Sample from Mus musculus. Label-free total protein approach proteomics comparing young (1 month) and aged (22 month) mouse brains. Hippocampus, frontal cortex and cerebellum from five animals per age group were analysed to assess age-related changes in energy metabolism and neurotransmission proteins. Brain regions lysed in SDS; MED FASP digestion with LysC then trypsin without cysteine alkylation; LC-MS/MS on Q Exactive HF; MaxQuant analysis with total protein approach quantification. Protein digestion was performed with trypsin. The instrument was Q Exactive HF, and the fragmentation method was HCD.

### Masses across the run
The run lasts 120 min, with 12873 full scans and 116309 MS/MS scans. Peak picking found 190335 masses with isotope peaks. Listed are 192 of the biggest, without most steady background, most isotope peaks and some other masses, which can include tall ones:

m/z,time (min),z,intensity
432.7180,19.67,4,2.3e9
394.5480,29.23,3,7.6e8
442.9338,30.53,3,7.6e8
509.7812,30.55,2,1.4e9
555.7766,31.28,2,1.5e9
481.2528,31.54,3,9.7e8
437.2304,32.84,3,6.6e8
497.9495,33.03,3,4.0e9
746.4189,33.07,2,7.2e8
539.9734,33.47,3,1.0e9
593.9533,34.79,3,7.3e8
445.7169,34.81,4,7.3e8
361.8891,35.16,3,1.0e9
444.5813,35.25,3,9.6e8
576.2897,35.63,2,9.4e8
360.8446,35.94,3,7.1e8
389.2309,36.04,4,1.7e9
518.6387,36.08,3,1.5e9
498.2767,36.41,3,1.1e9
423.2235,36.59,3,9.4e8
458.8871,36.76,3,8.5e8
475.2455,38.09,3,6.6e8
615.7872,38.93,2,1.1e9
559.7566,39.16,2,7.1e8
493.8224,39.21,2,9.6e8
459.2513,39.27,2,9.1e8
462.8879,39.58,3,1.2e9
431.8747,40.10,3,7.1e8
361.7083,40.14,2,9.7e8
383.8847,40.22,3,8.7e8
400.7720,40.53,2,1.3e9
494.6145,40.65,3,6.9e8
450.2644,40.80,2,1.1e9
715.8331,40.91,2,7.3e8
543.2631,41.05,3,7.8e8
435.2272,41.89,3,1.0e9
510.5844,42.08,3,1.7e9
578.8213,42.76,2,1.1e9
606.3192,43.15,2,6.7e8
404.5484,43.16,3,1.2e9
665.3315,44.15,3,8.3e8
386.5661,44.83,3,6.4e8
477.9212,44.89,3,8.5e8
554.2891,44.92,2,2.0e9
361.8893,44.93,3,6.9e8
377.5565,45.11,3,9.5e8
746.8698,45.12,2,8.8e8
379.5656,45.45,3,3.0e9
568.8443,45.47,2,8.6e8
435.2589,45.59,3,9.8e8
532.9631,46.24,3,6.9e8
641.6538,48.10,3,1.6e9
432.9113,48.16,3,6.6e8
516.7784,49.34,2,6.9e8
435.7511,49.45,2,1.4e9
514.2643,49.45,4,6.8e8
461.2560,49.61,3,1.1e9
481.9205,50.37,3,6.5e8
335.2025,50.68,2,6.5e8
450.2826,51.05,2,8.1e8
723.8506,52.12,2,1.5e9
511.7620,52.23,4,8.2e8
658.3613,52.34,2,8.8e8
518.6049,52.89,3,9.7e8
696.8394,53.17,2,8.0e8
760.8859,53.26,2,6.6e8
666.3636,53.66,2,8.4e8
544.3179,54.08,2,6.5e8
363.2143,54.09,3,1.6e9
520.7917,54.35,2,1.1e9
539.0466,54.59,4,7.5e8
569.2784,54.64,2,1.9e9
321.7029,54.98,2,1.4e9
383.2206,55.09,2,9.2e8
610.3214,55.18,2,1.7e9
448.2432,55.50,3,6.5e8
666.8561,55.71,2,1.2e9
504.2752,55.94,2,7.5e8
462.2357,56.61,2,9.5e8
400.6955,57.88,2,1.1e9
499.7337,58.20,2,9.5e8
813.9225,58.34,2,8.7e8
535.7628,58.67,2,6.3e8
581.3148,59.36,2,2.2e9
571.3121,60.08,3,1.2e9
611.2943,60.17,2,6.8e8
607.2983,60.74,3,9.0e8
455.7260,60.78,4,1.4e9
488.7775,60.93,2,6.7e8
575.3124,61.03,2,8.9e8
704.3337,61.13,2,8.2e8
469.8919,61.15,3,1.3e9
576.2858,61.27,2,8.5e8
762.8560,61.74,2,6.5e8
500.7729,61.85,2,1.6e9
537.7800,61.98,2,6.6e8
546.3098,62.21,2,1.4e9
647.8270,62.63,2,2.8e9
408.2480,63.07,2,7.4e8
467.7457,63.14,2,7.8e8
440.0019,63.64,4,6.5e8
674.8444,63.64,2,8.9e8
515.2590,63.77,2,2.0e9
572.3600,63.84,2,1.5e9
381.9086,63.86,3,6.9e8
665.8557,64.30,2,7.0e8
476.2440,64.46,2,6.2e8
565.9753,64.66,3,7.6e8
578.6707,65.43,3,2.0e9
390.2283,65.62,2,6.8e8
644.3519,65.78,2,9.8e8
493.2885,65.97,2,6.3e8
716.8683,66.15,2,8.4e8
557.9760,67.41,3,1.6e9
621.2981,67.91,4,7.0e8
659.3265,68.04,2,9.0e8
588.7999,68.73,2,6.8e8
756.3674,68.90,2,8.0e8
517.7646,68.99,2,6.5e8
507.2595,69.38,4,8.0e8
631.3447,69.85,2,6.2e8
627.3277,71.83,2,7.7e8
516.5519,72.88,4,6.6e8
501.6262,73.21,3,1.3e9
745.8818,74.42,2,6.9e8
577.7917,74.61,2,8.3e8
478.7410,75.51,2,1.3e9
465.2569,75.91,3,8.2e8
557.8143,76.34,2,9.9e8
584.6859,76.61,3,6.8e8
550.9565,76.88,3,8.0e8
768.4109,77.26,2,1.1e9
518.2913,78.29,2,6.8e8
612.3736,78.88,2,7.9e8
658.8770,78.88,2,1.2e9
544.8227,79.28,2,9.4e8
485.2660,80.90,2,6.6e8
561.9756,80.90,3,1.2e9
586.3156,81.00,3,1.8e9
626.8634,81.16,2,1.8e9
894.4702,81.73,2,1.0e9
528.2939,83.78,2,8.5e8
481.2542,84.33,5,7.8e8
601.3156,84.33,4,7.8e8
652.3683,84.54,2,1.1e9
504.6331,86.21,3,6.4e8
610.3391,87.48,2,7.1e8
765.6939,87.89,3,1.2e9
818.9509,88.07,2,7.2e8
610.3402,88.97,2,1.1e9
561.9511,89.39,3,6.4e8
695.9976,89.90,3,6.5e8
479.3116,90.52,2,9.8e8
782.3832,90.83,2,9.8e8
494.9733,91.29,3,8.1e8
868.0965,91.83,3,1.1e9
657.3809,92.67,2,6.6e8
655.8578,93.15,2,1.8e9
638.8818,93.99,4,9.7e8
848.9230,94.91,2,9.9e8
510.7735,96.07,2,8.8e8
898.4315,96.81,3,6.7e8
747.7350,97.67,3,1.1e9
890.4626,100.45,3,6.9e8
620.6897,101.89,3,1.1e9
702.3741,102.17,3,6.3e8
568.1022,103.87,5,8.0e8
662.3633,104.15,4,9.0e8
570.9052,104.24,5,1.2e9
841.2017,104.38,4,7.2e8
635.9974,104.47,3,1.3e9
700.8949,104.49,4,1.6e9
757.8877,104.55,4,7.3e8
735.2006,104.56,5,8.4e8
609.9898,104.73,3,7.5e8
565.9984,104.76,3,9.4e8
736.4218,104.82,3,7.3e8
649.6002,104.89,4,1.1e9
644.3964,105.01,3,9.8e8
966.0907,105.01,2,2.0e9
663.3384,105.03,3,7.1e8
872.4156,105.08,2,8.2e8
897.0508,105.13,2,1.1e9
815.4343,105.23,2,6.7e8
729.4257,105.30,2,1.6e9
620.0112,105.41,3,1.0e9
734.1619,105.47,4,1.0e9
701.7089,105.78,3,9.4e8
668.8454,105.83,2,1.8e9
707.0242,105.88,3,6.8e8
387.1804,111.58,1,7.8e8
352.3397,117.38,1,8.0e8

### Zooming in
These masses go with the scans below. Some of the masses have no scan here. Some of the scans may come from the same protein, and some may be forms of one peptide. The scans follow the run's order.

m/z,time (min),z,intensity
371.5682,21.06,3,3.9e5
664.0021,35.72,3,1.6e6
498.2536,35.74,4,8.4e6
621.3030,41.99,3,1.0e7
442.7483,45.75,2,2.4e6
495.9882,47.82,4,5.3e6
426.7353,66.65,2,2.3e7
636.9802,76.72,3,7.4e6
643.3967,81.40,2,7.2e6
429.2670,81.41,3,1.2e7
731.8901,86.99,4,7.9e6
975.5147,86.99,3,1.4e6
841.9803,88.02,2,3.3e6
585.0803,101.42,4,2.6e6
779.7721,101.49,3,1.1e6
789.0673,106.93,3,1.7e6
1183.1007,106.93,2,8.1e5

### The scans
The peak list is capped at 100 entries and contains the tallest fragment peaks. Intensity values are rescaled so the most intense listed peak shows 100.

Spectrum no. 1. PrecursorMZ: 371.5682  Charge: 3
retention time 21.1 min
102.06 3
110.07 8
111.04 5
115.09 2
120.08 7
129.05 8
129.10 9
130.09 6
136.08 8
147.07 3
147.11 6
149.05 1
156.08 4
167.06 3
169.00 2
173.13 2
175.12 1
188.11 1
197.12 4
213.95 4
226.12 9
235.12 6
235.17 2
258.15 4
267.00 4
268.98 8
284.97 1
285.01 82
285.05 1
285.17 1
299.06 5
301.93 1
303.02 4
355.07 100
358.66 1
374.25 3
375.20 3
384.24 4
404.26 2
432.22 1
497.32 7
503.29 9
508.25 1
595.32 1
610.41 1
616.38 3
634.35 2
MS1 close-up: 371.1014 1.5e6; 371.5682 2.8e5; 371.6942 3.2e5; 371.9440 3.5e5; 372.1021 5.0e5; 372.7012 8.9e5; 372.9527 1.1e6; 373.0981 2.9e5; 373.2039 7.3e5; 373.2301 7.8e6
Leading candidate: QRVLLEARK (0.90)
Protein: Gag-Pol polyprotein (gag-pro-pol, G4V4Z1)
Annotated peaks: 102.06 -> imm. E, 129.10 -> y1-18, 130.09 -> y1-17, 147.11 -> y1, 285.17 -> b2, 374.25 -> y3, 384.24 -> b3, 497.32 -> b4, 503.29 -> y4, 610.41 -> b5, 616.38 -> y5

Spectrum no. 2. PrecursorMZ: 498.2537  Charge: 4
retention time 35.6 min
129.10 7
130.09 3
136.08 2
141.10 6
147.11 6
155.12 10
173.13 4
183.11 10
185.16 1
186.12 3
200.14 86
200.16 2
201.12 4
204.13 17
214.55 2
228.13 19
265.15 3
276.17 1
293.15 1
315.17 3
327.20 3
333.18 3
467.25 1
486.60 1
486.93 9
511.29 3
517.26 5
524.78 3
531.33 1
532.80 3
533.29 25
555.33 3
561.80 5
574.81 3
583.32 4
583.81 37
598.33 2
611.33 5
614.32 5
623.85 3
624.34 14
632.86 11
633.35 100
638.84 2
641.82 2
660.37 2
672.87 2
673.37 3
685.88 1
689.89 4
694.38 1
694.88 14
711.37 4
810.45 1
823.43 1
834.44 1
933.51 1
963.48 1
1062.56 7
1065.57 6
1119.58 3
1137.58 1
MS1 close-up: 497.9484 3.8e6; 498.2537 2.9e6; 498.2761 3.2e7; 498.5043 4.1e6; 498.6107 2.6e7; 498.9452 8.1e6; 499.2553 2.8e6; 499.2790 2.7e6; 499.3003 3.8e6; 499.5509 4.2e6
Leading candidate: KHEAIETDTAAYEERVK (0.90)
Protein: Spectrin beta chain, erythrocytic (Sptb, P15508)
Annotated peaks: 129.10 -> y1-18, 130.09 -> y1-17, 136.08 -> imm. Y, 147.11 -> y1, 524.78 -> y9-18^2+, 641.82 -> y11^2+, 660.37 -> y5, 823.43 -> y6

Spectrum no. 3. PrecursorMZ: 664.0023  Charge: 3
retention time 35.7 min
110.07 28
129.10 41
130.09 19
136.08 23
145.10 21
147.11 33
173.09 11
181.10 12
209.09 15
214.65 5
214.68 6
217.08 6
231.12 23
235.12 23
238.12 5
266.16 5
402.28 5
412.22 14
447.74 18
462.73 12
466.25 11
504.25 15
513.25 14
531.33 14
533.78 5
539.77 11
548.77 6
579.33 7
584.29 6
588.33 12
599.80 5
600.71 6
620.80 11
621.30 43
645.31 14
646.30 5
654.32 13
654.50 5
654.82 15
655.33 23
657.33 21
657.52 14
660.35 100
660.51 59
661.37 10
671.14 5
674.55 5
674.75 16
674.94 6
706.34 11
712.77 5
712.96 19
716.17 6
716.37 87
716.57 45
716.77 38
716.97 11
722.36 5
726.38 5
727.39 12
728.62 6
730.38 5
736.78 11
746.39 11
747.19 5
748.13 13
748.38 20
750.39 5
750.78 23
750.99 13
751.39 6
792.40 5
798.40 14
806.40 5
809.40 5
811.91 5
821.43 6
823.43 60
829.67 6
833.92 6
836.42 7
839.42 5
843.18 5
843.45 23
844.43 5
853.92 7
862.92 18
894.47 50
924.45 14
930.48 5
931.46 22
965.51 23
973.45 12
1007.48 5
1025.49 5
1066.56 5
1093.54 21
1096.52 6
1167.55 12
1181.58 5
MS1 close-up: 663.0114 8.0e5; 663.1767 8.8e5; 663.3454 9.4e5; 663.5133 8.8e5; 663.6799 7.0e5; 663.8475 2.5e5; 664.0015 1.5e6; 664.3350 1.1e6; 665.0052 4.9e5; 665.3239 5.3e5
Leading candidate: KHEAIETDTAAYEERVK (0.99)
Protein: Spectrin beta chain, erythrocytic (Sptb, P15508)
Annotated peaks: 110.07 -> imm. H, 129.10 -> y1-18, 130.09 -> y1-17, 136.08 -> imm. Y, 147.11 -> y1, 266.16 -> b2, 402.28 -> y3, 412.22 -> y6^2+, 447.74 -> y7^2+, 462.73 -> b8^2+, 466.25 -> b4, 504.25 -> b9-18^2+, 513.25 -> b9^2+, 531.33 -> y4, 533.78 -> y9^2+, 539.77 -> b10-18^2+, 548.77 -> b10^2+, 579.33 -> b5, 584.29 -> b11^2+, 621.30 -> y16^3+, 706.34 -> y12^2+, 792.40 -> b7-17, 798.40 -> y14^2+, 806.40 -> y6-17, 823.43 -> y6, 853.92 -> y15-18^2+, 862.92 -> y15^2+, 894.47 -> y7, 924.45 -> b8, 931.46 -> y16^2+, 965.51 -> y8, 1007.48 -> b9-18, 1025.49 -> b9, 1066.56 -> y9, 1096.52 -> b10, 1167.55 -> b11, 1181.58 -> y10

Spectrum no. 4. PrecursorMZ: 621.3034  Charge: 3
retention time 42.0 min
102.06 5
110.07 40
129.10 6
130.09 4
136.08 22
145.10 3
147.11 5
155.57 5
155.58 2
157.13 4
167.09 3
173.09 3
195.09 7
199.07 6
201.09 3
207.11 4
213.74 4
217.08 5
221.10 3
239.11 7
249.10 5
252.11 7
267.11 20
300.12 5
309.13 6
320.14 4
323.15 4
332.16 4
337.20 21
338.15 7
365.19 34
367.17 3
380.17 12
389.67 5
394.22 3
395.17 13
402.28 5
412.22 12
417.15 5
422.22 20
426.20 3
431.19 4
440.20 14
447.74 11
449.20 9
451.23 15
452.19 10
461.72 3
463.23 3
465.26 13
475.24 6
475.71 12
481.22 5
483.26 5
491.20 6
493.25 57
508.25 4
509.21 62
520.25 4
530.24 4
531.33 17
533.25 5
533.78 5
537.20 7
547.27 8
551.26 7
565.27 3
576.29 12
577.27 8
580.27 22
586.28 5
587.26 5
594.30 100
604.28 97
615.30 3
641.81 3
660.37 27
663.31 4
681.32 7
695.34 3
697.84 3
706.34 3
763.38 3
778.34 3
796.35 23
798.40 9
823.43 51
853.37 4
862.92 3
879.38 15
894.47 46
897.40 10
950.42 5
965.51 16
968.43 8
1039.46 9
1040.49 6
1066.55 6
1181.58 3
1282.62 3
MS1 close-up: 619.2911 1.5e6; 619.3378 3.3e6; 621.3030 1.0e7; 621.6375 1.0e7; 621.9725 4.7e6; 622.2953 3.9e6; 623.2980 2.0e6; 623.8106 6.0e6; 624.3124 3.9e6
Relative to scan 3, this peptide measures about 128.10 Da lighter. Recurring here: that scan's y7^2+, y8, y9, y9^2+, y10, y12^2+, y14^2+ and y15^2+. Shifted by that mass, divided by the ion's charge: scan 3's b4 to 338.15 (b3 here), b5 to 451.23 (b4 here), b8 to 796.35 (b7 here), b9 to 897.40 (b8 here), b9^2+ to 449.20 (b8^2+ here).
Leading candidate: HEAIETDTAAYEERVK (0.99)
Protein: Spectrin beta chain, erythrocytic (Sptb, P15508)
Annotated peaks: 102.06 -> imm. E, 110.07 -> imm. H, 129.10 -> y1-18, 130.09 -> y1-17, 136.08 -> imm. Y, 145.10 -> TA-28 internal, 147.11 -> y1, 173.09 -> TA internal, 199.07 -> TD-18 internal, 201.09 -> EA internal, 217.08 -> TD internal, 239.11 -> a2, 249.10 -> b2-18, 267.11 -> b2, 320.14 -> b3-18, 332.16 -> b6-18^2+, 338.15 -> b3, 389.67 -> b7-18^2+, 402.28 -> y3, 412.22 -> y6^2+, 440.20 -> b8-18^2+, 447.74 -> y7^2+, 449.20 -> b8^2+, 451.23 -> b4, 475.71 -> b9-18^2+, 483.26 -> y8^2+, 531.33 -> y4, 533.78 -> y9^2+, 580.27 -> b5, 615.30 -> parent-18^3+, 641.81 -> y11^2+, 660.37 -> y5, 663.31 -> b6-18, 681.32 -> b6, 706.34 -> y12^2+, 778.34 -> b7-18, 796.35 -> b7, 798.40 -> y14^2+, 823.43 -> y6, 862.92 -> y15^2+, 879.38 -> b8-18, 894.47 -> y7, 897.40 -> b8, 950.42 -> b9-18, 965.51 -> y8, 968.43 -> b9, 1039.46 -> b10, 1066.55 -> y9, 1181.58 -> y10, 1282.62 -> y11

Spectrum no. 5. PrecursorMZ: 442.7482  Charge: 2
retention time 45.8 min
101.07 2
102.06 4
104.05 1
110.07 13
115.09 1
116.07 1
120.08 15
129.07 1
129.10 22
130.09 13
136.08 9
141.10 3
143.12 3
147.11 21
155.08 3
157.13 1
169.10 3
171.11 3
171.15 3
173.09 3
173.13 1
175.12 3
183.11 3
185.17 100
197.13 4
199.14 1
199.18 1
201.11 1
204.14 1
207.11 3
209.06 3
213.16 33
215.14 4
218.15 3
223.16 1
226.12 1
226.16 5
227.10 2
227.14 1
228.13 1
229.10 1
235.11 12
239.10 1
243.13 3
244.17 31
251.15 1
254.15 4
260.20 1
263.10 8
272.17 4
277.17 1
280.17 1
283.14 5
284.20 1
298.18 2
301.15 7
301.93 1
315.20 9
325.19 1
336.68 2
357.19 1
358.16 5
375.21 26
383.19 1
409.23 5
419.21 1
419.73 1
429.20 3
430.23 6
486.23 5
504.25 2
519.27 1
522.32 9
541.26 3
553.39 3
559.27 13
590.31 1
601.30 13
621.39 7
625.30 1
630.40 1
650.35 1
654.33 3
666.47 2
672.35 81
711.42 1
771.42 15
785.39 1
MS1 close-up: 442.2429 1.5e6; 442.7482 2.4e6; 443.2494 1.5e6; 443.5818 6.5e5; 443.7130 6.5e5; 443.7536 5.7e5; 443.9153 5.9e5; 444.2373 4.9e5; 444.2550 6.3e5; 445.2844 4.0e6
Leading candidate: LVAPEPMK (0.95)
Protein: N-terminal EF-hand calcium-binding protein 2 (Necab2, Q91ZP9)
Annotated peaks: 102.06 -> imm. E, 104.05 -> imm. M, 129.10 -> y1-18, 130.09 -> y1-17, 141.10 -> AP-28 internal, 143.12 -> VA-28 internal, 147.11 -> y1, 169.10 -> AP internal, 171.11 -> VA internal, 185.17 -> a2, 201.11 -> PM-28 internal, 213.16 -> b2, 227.10 -> PE internal, 229.10 -> PM internal, 284.20 -> b3, 301.15 -> y5^2+, 357.19 -> y3-18, 375.21 -> y3, 486.23 -> y4-18, 504.25 -> y4, 601.30 -> y5, 654.33 -> y6-18

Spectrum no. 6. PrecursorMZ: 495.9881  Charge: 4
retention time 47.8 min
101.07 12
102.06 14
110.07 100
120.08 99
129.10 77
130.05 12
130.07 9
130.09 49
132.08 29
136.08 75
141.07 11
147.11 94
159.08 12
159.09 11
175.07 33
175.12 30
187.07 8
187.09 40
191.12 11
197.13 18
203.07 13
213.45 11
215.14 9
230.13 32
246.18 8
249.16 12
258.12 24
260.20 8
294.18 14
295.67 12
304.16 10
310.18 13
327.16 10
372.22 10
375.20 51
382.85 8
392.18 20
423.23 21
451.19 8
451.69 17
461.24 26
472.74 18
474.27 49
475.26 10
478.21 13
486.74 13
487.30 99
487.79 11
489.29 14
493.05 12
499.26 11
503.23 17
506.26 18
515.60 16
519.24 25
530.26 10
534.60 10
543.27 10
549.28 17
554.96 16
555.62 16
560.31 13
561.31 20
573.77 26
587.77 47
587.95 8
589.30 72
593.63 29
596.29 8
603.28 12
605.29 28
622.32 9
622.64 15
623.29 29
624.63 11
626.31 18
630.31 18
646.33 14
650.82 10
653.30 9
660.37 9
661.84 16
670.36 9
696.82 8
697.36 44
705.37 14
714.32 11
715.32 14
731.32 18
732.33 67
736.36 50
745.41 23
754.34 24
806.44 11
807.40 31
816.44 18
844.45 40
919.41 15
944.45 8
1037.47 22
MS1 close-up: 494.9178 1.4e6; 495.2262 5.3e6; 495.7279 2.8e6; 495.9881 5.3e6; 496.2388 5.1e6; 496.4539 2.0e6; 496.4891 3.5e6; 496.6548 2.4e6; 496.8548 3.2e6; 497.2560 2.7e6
Leading candidate: DSNARHNLEHAFDVAER (0.99)
Protein: Spectrin beta chain, erythrocytic (Sptb, P15508)
Annotated peaks: 102.06 -> imm. E, 110.07 -> imm. H, 120.08 -> imm. F, 175.07 -> a2, 175.12 -> y1, 203.07 -> b2, 304.16 -> y2, 375.20 -> y3, 392.18 -> b10^3+, 472.74 -> y8^2+, 474.27 -> y4, 503.23 -> b13^3+, 519.24 -> b9^2+, 555.62 -> y14^3+, 587.77 -> b10^2+, 589.30 -> y5, 593.63 -> y15^3+, 622.64 -> y16^3+, 623.29 -> b11^2+, 650.82 -> y11^2+, 696.82 -> b12^2+, 736.36 -> y6, 754.34 -> b13^2+, 807.40 -> y7, 944.45 -> y8, 1037.47 -> b9

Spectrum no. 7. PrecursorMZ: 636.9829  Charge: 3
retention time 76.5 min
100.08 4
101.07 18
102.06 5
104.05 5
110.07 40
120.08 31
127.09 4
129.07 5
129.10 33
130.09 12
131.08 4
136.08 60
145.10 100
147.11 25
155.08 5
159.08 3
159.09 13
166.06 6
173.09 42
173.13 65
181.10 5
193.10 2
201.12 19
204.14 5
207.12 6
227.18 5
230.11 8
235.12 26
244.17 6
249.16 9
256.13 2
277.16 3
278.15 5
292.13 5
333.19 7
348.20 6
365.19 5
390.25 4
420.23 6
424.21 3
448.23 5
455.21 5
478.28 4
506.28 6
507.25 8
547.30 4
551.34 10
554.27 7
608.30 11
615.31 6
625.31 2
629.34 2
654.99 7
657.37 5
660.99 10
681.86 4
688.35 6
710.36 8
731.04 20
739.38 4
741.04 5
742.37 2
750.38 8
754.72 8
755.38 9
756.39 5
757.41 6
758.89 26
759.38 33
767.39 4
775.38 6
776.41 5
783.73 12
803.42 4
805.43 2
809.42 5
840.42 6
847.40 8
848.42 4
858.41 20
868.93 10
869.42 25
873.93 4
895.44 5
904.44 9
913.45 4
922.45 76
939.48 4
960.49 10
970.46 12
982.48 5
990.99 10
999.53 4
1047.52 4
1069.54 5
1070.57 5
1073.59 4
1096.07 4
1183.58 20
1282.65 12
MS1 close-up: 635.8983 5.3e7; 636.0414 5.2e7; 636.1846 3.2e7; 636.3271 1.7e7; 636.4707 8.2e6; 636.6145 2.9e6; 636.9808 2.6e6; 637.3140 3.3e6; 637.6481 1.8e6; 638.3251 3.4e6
Leading candidate: TAGYPHVNVTNFTSSWK (0.99)
Protein: Spectrin beta chain, erythrocytic (Sptb, P15508)
Annotated peaks: 101.07 -> AG-28 internal, 110.07 -> imm. H, 120.08 -> imm. F, 129.07 -> AG internal, 129.10 -> y1-18, 130.09 -> y1-17, 136.08 -> imm. Y, 145.10 -> a2, 147.11 -> y1, 155.08 -> b2-18, 159.09 -> imm. W, 173.09 -> b2, 173.13 -> VT-28 internal, 201.12 -> VT internal, 207.12 -> PH-28 internal, 230.11 -> b3, 235.12 -> PH internal, 292.13 -> AGY internal, 333.19 -> y2, 420.23 -> y3, 448.23 -> PHVN internal, 455.21 -> GYPH internal, 507.25 -> y4, 547.30 -> PHVNV internal, 608.30 -> y5, 710.36 -> y12^2+, 750.38 -> y13-17^2+, 755.38 -> y6, 758.89 -> y13^2+, 759.38 -> y13^2+ M+1, 840.42 -> b8, 868.93 -> y15^2+, 869.42 -> y7, 895.44 -> y16-18^2+, 904.44 -> y16^2+, 922.45 -> b9-17, 939.48 -> b9, 970.46 -> y8, 1069.54 -> y9, 1183.58 -> y10, 1282.65 -> y11

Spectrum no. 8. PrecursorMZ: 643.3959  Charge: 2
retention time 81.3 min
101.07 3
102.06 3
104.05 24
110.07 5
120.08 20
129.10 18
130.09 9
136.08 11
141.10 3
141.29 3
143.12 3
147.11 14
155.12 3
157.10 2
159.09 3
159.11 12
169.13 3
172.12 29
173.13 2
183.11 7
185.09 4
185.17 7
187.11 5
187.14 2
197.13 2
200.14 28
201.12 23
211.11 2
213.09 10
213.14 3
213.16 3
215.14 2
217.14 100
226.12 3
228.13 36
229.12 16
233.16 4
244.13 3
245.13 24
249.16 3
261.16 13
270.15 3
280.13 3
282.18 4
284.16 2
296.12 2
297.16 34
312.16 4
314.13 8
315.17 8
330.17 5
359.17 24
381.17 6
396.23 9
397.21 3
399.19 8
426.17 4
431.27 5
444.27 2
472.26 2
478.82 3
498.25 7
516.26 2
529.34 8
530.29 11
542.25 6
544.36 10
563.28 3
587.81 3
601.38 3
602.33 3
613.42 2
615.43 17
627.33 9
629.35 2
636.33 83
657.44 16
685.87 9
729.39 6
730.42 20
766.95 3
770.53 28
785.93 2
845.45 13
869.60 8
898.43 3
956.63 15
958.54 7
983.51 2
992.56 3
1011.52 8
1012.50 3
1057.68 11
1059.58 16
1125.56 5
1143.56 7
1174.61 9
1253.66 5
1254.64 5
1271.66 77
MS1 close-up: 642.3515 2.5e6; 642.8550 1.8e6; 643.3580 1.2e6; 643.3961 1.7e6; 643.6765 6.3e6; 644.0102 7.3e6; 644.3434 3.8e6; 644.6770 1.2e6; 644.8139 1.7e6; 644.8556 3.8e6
Leading candidate: DLTSVLILQRK (0.99)
Protein: Spectrin beta chain, erythrocytic (Sptb, P15508)
Annotated peaks: 101.07 -> imm. Q, 129.10 -> y1-18, 130.09 -> y1-17, 147.11 -> y1, 201.12 -> a2, 211.11 -> b2-18, 229.12 -> b2, 312.16 -> b3-18, 330.17 -> b3, 399.19 -> b4-18, 431.27 -> y3, 478.82 -> y8^2+, 498.25 -> b5-18, 516.26 -> b5, 529.34 -> y9^2+, 544.36 -> y4, 629.35 -> b6, 657.44 -> y5, 770.53 -> y6, 869.60 -> y7, 956.63 -> y8, 1057.68 -> y9
Looks chimeric with: MINLSVPDTIDERAINK, charge 3, m/z 643.68; its peaks: 245.13 -> b2, 261.16 -> y2, 359.17 -> b3, 472.26 -> b4, 601.38 -> y5, 730.42 -> y6, 845.45 -> y7, 1059.58 -> y9, 1174.61 -> y10, 1271.66 -> y11

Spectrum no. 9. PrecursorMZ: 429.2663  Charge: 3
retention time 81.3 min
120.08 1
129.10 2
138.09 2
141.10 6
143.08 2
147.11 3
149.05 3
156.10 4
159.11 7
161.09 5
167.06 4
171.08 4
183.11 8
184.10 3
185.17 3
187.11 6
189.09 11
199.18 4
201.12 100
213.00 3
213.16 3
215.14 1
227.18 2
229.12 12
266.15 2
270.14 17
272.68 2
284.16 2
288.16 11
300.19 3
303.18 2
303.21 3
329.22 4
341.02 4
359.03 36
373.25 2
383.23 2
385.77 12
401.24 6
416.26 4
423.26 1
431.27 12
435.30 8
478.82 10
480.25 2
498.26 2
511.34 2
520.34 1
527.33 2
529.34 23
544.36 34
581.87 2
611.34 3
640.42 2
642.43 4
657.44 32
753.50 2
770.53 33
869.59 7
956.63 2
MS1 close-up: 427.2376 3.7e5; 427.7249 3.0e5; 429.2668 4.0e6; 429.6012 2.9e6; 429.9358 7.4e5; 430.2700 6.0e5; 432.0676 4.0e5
Same neutral mass as scan 8, at another charge and at about the same time. The peaks in common include scan 8's y3, y4, y5, y6, y7, y8, y8^2+ and y9^2+.
Leading candidate: DLTSVLILQRK (0.99)
Protein: Spectrin beta chain, erythrocytic (Sptb, P15508)
Annotated peaks: 129.10 -> y1-18, 147.11 -> y1, 159.11 -> SV-28 internal, 161.09 -> TS-28 internal, 171.08 -> TS-18 internal, 185.17 -> VL-28 internal, 187.11 -> SV internal, 189.09 -> TS internal, 199.18 -> LI-28 internal, 201.12 -> a2, 213.16 -> VL internal, 215.14 -> LT internal, 227.18 -> LI internal, 229.12 -> b2, 270.14 -> TSV-18 internal, 272.68 -> y4^2+, 288.16 -> TSV internal, 300.19 -> SVL internal, 303.21 -> y2, 329.22 -> y5^2+, 385.77 -> y6^2+, 401.24 -> LTSV internal, 423.26 -> parent-18^3+, 431.27 -> y3, 435.30 -> y7^2+, 478.82 -> y8^2+, 498.26 -> b5-18, 511.34 -> ILQR internal, 520.34 -> y9-18^2+, 527.33 -> y4-17, 529.34 -> y9^2+, 544.36 -> y4, 611.34 -> b6-18, 640.42 -> y5-17, 657.44 -> y5, 753.50 -> y6-17, 770.53 -> y6, 869.59 -> y7, 956.63 -> y8

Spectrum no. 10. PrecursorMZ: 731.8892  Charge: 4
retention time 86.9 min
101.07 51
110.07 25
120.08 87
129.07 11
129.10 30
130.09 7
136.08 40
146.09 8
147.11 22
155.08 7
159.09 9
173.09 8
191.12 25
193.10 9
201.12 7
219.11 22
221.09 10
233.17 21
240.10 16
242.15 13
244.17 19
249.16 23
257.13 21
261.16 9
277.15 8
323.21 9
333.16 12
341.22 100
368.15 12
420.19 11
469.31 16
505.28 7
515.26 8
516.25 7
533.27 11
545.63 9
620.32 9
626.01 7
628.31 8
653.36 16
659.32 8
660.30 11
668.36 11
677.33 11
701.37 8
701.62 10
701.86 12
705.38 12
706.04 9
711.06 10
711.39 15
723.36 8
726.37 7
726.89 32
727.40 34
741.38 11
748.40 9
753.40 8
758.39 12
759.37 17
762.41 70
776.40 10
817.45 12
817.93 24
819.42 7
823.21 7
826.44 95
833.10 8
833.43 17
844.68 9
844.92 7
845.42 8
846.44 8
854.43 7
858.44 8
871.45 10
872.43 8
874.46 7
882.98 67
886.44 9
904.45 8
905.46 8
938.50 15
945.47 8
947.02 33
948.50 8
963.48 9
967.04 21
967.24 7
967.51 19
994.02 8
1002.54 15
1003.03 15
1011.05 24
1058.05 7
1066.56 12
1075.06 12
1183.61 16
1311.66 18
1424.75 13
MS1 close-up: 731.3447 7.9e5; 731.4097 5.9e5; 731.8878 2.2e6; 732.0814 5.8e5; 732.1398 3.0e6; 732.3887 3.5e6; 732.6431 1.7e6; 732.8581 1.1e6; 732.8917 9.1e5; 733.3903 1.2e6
Leading candidate: FANSLSGVQQQLQAFSTYRTVEKPPK (0.99)
Protein: Spectrin beta chain, erythrocytic (Sptb, P15508)
Annotated peaks: 101.07 -> imm. Q, 120.08 -> imm. F, 129.10 -> y1-18, 130.09 -> y1-17, 136.08 -> imm. Y, 147.11 -> y1, 191.12 -> a2, 201.12 -> SL internal, 219.11 -> b2, 242.15 -> QL internal, 244.17 -> y2, 257.13 -> QQ internal, 323.21 -> y3-18, 333.16 -> b3, 341.22 -> y3, 420.19 -> b4, 469.31 -> y4, 505.28 -> a5, 515.26 -> b5-18, 516.25 -> b5-17, 533.27 -> b5, 653.36 -> y11^2+, 659.32 -> b7-18, 660.30 -> b7-17, 677.33 -> b7, 726.89 -> y12^2+, 727.40 -> y12^2+ M+1, 748.40 -> a8, 753.40 -> y13-18^2+, 758.39 -> b8-18, 759.37 -> b8-17, 762.41 -> y13^2+, 776.40 -> b8, 817.45 -> y14-18^2+, 817.93 -> y14-17^2+, 826.44 -> y14^2+, 874.46 -> y15-17^2+, 882.98 -> y15^2+, 886.44 -> b9-18, 904.45 -> b9, 905.46 -> b9 M+1, 938.50 -> y16-17^2+, 947.02 -> y16^2+, 1002.54 -> y17-17^2+, 1011.05 -> y17^2+, 1066.56 -> y18-17^2+, 1075.06 -> y18^2+

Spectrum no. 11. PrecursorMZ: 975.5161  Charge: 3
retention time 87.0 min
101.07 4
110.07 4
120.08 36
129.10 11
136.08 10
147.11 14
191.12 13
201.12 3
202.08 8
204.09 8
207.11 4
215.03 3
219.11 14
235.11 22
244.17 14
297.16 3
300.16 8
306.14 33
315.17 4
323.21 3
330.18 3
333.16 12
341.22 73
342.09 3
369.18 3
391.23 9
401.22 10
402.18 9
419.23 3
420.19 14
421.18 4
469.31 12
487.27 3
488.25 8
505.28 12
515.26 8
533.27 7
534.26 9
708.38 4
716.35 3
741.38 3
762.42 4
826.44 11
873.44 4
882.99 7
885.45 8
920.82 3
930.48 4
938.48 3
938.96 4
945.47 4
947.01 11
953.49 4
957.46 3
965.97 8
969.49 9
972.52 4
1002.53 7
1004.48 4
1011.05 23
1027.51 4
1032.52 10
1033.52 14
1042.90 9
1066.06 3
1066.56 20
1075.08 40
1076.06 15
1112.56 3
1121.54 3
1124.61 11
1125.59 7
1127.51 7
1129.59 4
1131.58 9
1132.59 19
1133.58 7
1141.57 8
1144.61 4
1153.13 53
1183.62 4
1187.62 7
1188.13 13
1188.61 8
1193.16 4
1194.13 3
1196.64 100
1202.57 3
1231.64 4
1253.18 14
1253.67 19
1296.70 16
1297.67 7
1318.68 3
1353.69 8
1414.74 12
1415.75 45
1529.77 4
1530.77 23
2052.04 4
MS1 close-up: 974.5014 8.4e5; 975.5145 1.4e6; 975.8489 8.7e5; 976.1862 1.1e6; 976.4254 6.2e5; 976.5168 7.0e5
The same neutral mass as scan 10, at another charge and at about the same time. Recurring here: scan 10's y3, y4, y13^2+, y14^2+, y15^2+, y16^2+, y17^2+ and y18^2+.
Leading candidate: FANSLSGVQQQLQAFSTYRTVEKPPK (0.99)
Protein: Spectrin beta chain, erythrocytic (Sptb, P15508)
Annotated peaks: 101.07 -> imm. Q, 120.08 -> imm. F, 129.10 -> y1-18, 136.08 -> imm. Y, 147.11 -> y1, 191.12 -> a2, 201.12 -> SL internal, 202.08 -> NS internal, 207.11 -> FS-28 internal, 219.11 -> b2, 235.11 -> FS internal, 244.17 -> y2, 297.16 -> NSL-18 internal, 306.14 -> AFS internal, 315.17 -> NSL internal, 323.21 -> y3-18, 333.16 -> b3, 341.22 -> y3, 402.18 -> b4-18, 420.19 -> b4, 469.31 -> y4, 505.28 -> a5, 515.26 -> b5-18, 533.27 -> b5, 762.42 -> y13^2+, 826.44 -> y14^2+, 882.99 -> y15^2+, 947.01 -> y16^2+, 1002.53 -> y17-17^2+, 1011.05 -> y17^2+, 1032.52 -> b10, 1066.06 -> y18-18^2+, 1066.56 -> y18-17^2+, 1075.08 -> y18^2+, 1124.61 -> y19^2+, 1144.61 -> y20-17^2+, 1153.13 -> y20^2+, 1187.62 -> y21-18^2+, 1188.13 -> y21-17^2+, 1196.64 -> y21^2+, 1253.18 -> y22^2+, 1296.70 -> y23^2+

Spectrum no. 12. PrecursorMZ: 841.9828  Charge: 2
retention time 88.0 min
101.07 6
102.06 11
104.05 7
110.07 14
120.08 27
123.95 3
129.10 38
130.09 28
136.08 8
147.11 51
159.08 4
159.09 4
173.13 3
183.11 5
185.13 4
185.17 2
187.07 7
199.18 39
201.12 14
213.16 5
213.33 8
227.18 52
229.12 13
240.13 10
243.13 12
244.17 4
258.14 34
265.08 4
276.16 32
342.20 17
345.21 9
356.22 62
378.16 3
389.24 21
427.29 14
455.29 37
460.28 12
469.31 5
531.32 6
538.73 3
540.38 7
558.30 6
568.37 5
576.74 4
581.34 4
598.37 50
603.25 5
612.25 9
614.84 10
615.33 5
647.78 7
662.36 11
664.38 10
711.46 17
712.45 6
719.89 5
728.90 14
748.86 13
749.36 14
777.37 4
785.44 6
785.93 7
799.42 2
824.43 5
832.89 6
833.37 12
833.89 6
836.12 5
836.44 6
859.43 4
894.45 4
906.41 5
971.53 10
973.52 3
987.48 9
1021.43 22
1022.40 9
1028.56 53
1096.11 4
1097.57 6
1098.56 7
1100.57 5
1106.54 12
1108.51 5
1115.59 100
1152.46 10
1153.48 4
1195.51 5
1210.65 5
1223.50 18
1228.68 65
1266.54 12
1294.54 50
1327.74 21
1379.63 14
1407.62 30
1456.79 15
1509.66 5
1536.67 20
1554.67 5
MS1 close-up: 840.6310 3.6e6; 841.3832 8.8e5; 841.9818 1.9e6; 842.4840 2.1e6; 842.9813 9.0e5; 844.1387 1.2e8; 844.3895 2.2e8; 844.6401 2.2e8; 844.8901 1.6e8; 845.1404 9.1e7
Leading candidate: LLEVLSGEMLPRPTK (0.99)
Protein: Spectrin beta chain, erythrocytic (Sptb, P15508)
Annotated peaks: 102.06 -> imm. E, 104.05 -> imm. M, 129.10 -> y1-18, 130.09 -> y1-17, 147.11 -> y1, 159.08 -> GE-28 internal, 173.13 -> LS-28 internal, 183.11 -> LS-18 internal, 185.17 -> VL-28 internal, 187.07 -> GE internal, 199.18 -> a2, 201.12 -> LS internal, 213.16 -> VL internal, 227.18 -> b2, 229.12 -> EV internal, 240.13 -> LSG-18 internal, 243.13 -> LE internal, 258.14 -> LSG internal, 342.20 -> LEV internal, 345.21 -> y3, 356.22 -> b3, 427.29 -> a4, 455.29 -> b4, 540.38 -> a5, 558.30 -> y10^2+, 568.37 -> b5, 581.34 -> y5-17, 598.37 -> y5, 614.84 -> y11^2+, 664.38 -> y12^2+, 711.46 -> y6, 719.89 -> y13-18^2+, 728.90 -> y13^2+, 785.44 -> y14^2+, 971.53 -> y8, 1028.56 -> y9, 1098.56 -> y10-17, 1115.59 -> y10, 1210.65 -> y11-18, 1228.68 -> y11, 1327.74 -> y12, 1456.79 -> y13

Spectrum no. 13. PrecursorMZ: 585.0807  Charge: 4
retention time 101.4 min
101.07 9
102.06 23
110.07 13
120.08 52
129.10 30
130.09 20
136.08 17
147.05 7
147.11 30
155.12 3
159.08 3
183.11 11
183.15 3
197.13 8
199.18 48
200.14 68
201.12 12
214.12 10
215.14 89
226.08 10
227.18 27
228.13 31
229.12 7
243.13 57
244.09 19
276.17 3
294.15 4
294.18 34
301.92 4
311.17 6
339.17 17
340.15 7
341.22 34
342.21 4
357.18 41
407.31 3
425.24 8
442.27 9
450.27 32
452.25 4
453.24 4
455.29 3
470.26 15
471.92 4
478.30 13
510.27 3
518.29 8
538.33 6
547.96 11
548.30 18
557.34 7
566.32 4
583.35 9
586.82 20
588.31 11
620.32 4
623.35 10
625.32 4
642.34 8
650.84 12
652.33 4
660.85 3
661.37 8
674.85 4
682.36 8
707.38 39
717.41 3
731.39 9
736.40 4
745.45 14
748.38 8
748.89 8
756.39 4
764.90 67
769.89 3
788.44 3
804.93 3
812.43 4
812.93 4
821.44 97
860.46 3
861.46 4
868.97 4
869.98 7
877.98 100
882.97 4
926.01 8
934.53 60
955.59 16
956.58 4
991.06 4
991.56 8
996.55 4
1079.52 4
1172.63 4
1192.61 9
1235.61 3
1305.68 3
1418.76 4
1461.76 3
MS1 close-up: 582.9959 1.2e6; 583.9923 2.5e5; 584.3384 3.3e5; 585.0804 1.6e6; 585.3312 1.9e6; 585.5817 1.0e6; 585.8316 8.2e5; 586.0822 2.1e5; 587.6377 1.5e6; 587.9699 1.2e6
Leading candidate: LENLLLLDLQHNRLSDGVFK (0.99)
Protein: Prolargin (Prelp, Q9JK53)
Annotated peaks: 101.07 -> imm. Q, 102.06 -> imm. E, 110.07 -> imm. H, 120.08 -> imm. F, 129.10 -> y1-18, 130.09 -> y1-17, 147.11 -> y1, 183.11 -> LS-18 internal, 197.13 -> y3^2+, 199.18 -> LL-28 internal, 200.14 -> NL-28 internal, 201.12 -> LS internal, 215.14 -> a2, 226.08 -> EN-18 internal, 227.18 -> LL internal, 228.13 -> NL internal, 229.12 -> LD internal, 243.13 -> b2, 244.09 -> EN internal, 276.17 -> y2-18, 294.18 -> y2, 339.17 -> b3-18, 340.15 -> b3-17, 341.22 -> NLL internal, 357.18 -> b3, 442.27 -> a4, 450.27 -> y4, 452.25 -> b4-18, 453.24 -> b4-17, 455.29 -> LLLD internal, 470.26 -> b4, 471.92 -> y12^3+, 510.27 -> y13^3+, 518.29 -> y9^2+, 547.96 -> y14^3+, 548.30 -> y14^3+ M+1, 566.32 -> b5-17, 583.35 -> b5, 586.82 -> y10^2+, 623.35 -> y16^3+, 650.84 -> y11^2+, 652.33 -> y6, 707.38 -> y12^2+, 748.38 -> y7-17, 756.39 -> y13-17^2+, 764.90 -> y13^2+, 812.43 -> y14-18^2+, 812.93 -> y14-17^2+, 821.44 -> y14^2+, 868.97 -> y15-18^2+, 877.98 -> y15^2+, 926.01 -> y16-17^2+, 934.53 -> y16^2+, 991.06 -> y17^2+, 991.56 -> y17^2+ M+1, 1172.63 -> y10

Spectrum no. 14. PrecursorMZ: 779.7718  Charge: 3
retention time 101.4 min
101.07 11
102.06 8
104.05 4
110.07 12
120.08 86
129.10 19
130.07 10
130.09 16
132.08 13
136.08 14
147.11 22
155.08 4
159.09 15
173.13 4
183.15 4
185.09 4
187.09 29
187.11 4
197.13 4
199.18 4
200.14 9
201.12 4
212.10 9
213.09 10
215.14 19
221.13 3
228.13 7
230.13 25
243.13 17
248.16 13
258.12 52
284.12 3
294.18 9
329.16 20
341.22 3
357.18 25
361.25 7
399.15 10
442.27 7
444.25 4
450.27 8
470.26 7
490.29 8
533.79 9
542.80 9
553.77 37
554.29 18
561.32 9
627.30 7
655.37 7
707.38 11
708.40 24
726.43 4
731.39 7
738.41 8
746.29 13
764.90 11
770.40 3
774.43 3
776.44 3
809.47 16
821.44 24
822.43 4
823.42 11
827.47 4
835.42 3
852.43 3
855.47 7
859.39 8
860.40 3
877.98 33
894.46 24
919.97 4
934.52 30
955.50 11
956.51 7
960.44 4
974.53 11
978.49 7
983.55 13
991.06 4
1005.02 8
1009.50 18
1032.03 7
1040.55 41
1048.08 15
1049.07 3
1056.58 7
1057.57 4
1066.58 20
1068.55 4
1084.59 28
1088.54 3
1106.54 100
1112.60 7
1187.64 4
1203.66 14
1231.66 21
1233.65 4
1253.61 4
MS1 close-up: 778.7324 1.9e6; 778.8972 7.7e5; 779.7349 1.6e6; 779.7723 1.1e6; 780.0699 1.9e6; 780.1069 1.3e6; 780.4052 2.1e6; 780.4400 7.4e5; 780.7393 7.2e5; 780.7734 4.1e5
The same neutral mass as scan 13, in a different charge state and at about the same time. The peaks in common include that scan's y3^2+, y4, y12^2+, y13^2+, y14^2+, y15^2+, y16^2+ and y17^2+.
Leading candidate: LENLLLLDLQHNRLSDGVFK (0.99)
Protein: Prolargin (Prelp, Q9JK53)
Annotated peaks: 101.07 -> imm. Q, 102.06 -> imm. E, 110.07 -> imm. H, 120.08 -> imm. F, 129.10 -> y1-18, 130.09 -> y1-17, 147.11 -> y1, 197.13 -> y3^2+, 215.14 -> a2, 243.13 -> b2, 294.18 -> y2, 341.22 -> NLL internal, 357.18 -> b3, 442.27 -> a4, 450.27 -> y4, 470.26 -> b4, 707.38 -> y12^2+, 764.90 -> y13^2+, 821.44 -> y14^2+, 877.98 -> y15^2+, 934.52 -> y16^2+, 991.06 -> y17^2+, 1048.08 -> y18^2+, 1112.60 -> y19^2+

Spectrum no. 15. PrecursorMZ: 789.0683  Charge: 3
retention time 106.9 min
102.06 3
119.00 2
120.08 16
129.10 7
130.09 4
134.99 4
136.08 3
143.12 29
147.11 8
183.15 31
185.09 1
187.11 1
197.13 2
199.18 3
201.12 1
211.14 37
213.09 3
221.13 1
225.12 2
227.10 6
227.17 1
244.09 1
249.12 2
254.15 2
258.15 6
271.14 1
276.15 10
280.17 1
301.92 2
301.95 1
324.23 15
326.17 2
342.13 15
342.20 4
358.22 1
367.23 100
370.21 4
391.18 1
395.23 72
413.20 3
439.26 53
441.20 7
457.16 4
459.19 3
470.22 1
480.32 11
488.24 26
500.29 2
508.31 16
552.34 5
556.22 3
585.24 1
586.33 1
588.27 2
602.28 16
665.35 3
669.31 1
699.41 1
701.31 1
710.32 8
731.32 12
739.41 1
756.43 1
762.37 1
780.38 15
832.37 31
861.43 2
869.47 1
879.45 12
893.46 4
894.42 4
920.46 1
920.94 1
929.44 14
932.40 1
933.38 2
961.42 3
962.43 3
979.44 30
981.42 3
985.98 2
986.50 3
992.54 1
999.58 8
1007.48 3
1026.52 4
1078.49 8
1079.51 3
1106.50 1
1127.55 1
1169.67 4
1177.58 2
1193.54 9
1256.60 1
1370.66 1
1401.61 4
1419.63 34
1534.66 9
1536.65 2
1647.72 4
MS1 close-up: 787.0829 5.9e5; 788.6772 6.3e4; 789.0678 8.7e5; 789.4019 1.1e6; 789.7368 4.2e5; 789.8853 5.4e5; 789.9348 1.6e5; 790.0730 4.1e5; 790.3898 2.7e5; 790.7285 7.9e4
Leading candidate: (-17.03)-QLGIIPLLDPEDVFTENPDEK (0.99)
Protein: Spectrin beta chain, erythrocytic (Sptb, P15508)
Annotated peaks: 102.06 -> imm. E, 120.08 -> imm. F, 129.10 -> y1-18, 130.09 -> y1-17, 147.11 -> y1, 183.15 -> IP-28 internal, 185.09 -> DP-28 internal, 197.13 -> a2, 199.18 -> II-28 internal, 211.14 -> IP internal, 213.09 -> DP internal, 221.13 -> FT-28 internal, 225.12 -> b2, 227.10 -> PE internal, 227.17 -> II internal, 244.09 -> EN internal, 249.12 -> FT internal, 254.15 -> a3, 258.15 -> y2-18, 276.15 -> y2, 324.23 -> IIP internal, 326.17 -> LDP internal, 342.13 -> DPE internal, 342.20 -> LLD internal, 367.23 -> a4, 391.18 -> y3, 395.23 -> b4, 439.26 -> PLLD internal, 441.20 -> PEDV internal, 457.16 -> DPED internal, 470.22 -> y4-18, 480.32 -> a5, 488.24 -> y4, 508.31 -> b5, 602.28 -> y5, 665.35 -> PLLDPE internal, 701.31 -> y12-18^2+, 710.32 -> y12^2+, 731.32 -> y6, 832.37 -> y7, 929.44 -> y16^2+, 961.42 -> y8-18, 962.43 -> y8-18 M+1, 979.44 -> y8, 985.98 -> y17^2+, 1193.54 -> y10, 1401.61 -> y12-18, 1419.63 -> y12, 1534.66 -> y13

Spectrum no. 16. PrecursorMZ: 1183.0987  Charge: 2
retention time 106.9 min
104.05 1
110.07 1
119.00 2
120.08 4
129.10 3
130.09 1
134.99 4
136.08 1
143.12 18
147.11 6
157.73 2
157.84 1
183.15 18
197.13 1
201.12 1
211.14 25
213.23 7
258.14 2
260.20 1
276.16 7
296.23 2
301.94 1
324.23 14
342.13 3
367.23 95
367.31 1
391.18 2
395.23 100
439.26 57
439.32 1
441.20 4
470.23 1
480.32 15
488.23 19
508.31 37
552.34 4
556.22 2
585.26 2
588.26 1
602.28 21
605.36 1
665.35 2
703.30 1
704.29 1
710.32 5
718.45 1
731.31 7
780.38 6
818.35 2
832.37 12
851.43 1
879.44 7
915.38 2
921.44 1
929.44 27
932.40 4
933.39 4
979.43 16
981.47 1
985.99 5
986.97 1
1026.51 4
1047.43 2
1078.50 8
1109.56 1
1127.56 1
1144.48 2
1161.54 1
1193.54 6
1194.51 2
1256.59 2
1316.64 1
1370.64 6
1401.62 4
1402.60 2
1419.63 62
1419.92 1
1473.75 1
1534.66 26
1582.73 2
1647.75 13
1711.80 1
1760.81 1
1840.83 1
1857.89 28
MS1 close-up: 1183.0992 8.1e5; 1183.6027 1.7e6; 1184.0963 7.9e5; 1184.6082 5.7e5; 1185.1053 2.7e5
Same neutral mass as scan 15, in a different charge state and at about the same time. The peaks in common include scan 15's y7, y8, y10, y12, y12^2+, y13, y16^2+ and y17^2+.
Leading candidate: (-17.03)-QLGIIPLLDPEDVFTENPDEK (0.99)
Protein: Spectrin beta chain, erythrocytic (Sptb, P15508)
Annotated peaks: 120.08 -> imm. F, 129.10 -> y1-18, 130.09 -> y1-17, 147.11 -> y1, 183.15 -> IP-28 internal, 197.13 -> a2, 211.14 -> IP internal, 258.14 -> y2-18, 276.16 -> y2, 324.23 -> IIP internal, 342.13 -> DPE internal, 367.23 -> a4, 391.18 -> y3, 395.23 -> b4, 439.26 -> PLLD internal, 441.20 -> PEDV internal, 470.23 -> y4-18, 480.32 -> a5, 488.23 -> y4, 508.31 -> b5, 585.26 -> y5-17, 588.26 -> y10-18^2+, 602.28 -> y5, 605.36 -> b6, 665.35 -> PLLDPE internal, 710.32 -> y12^2+, 718.45 -> b7, 731.31 -> y6, 832.37 -> y7, 929.44 -> y16^2+, 979.43 -> y8, 985.99 -> y17^2+, 1078.50 -> y9, 1127.56 -> y20^2+, 1193.54 -> y10, 1401.62 -> y12-18, 1402.60 -> y12-17, 1419.63 -> y12, 1534.66 -> y13, 1647.75 -> y14, 1760.81 -> y15, 1840.83 -> y16-17, 1857.89 -> y16

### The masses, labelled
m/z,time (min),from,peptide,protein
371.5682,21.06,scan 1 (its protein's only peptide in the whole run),QRVLLEARK,gag-pro-pol (rests on one peptide)
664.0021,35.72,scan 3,KHEAIETDTAAYEERVK,Sptb
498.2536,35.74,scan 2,KHEAIETDTAAYEERVK,Sptb
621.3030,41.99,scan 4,HEAIETDTAAYEERVK,Sptb
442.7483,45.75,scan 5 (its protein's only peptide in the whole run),LVAPEPMK,Necab2 (rests on one peptide)
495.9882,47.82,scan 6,DSNARHNLEHAFDVAER,Sptb
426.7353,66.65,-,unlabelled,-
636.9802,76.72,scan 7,TAGYPHVNVTNFTSSWK,Sptb
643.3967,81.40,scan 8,DLTSVLILQRK,Sptb
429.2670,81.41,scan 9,DLTSVLILQRK,Sptb
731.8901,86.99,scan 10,FANSLSGVQQQLQAFSTYRTVEKPPK,Sptb
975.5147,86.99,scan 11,FANSLSGVQQQLQAFSTYRTVEKPPK,Sptb
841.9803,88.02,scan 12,LLEVLSGEMLPRPTK,Sptb
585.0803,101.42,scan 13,LENLLLLDLQHNRLSDGVFK,Prelp
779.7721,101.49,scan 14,LENLLLLDLQHNRLSDGVFK,Prelp
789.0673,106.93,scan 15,(-17.03)-QLGIIPLLDPEDVFTENPDEK,Sptb
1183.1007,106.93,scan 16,(-17.03)-QLGIIPLLDPEDVFTENPDEK,Sptb

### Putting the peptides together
- Scans 2, 3, 4, 6, 7, 8, 9, 10, 11, 12, 15 and 16: 8 peptides of Spectrin beta chain, erythrocytic (Sptb, P15508). These scans cover residues 91-105, 187-203, 227-264, 330-355, 455-471 and 660-670 of its 2128 residues.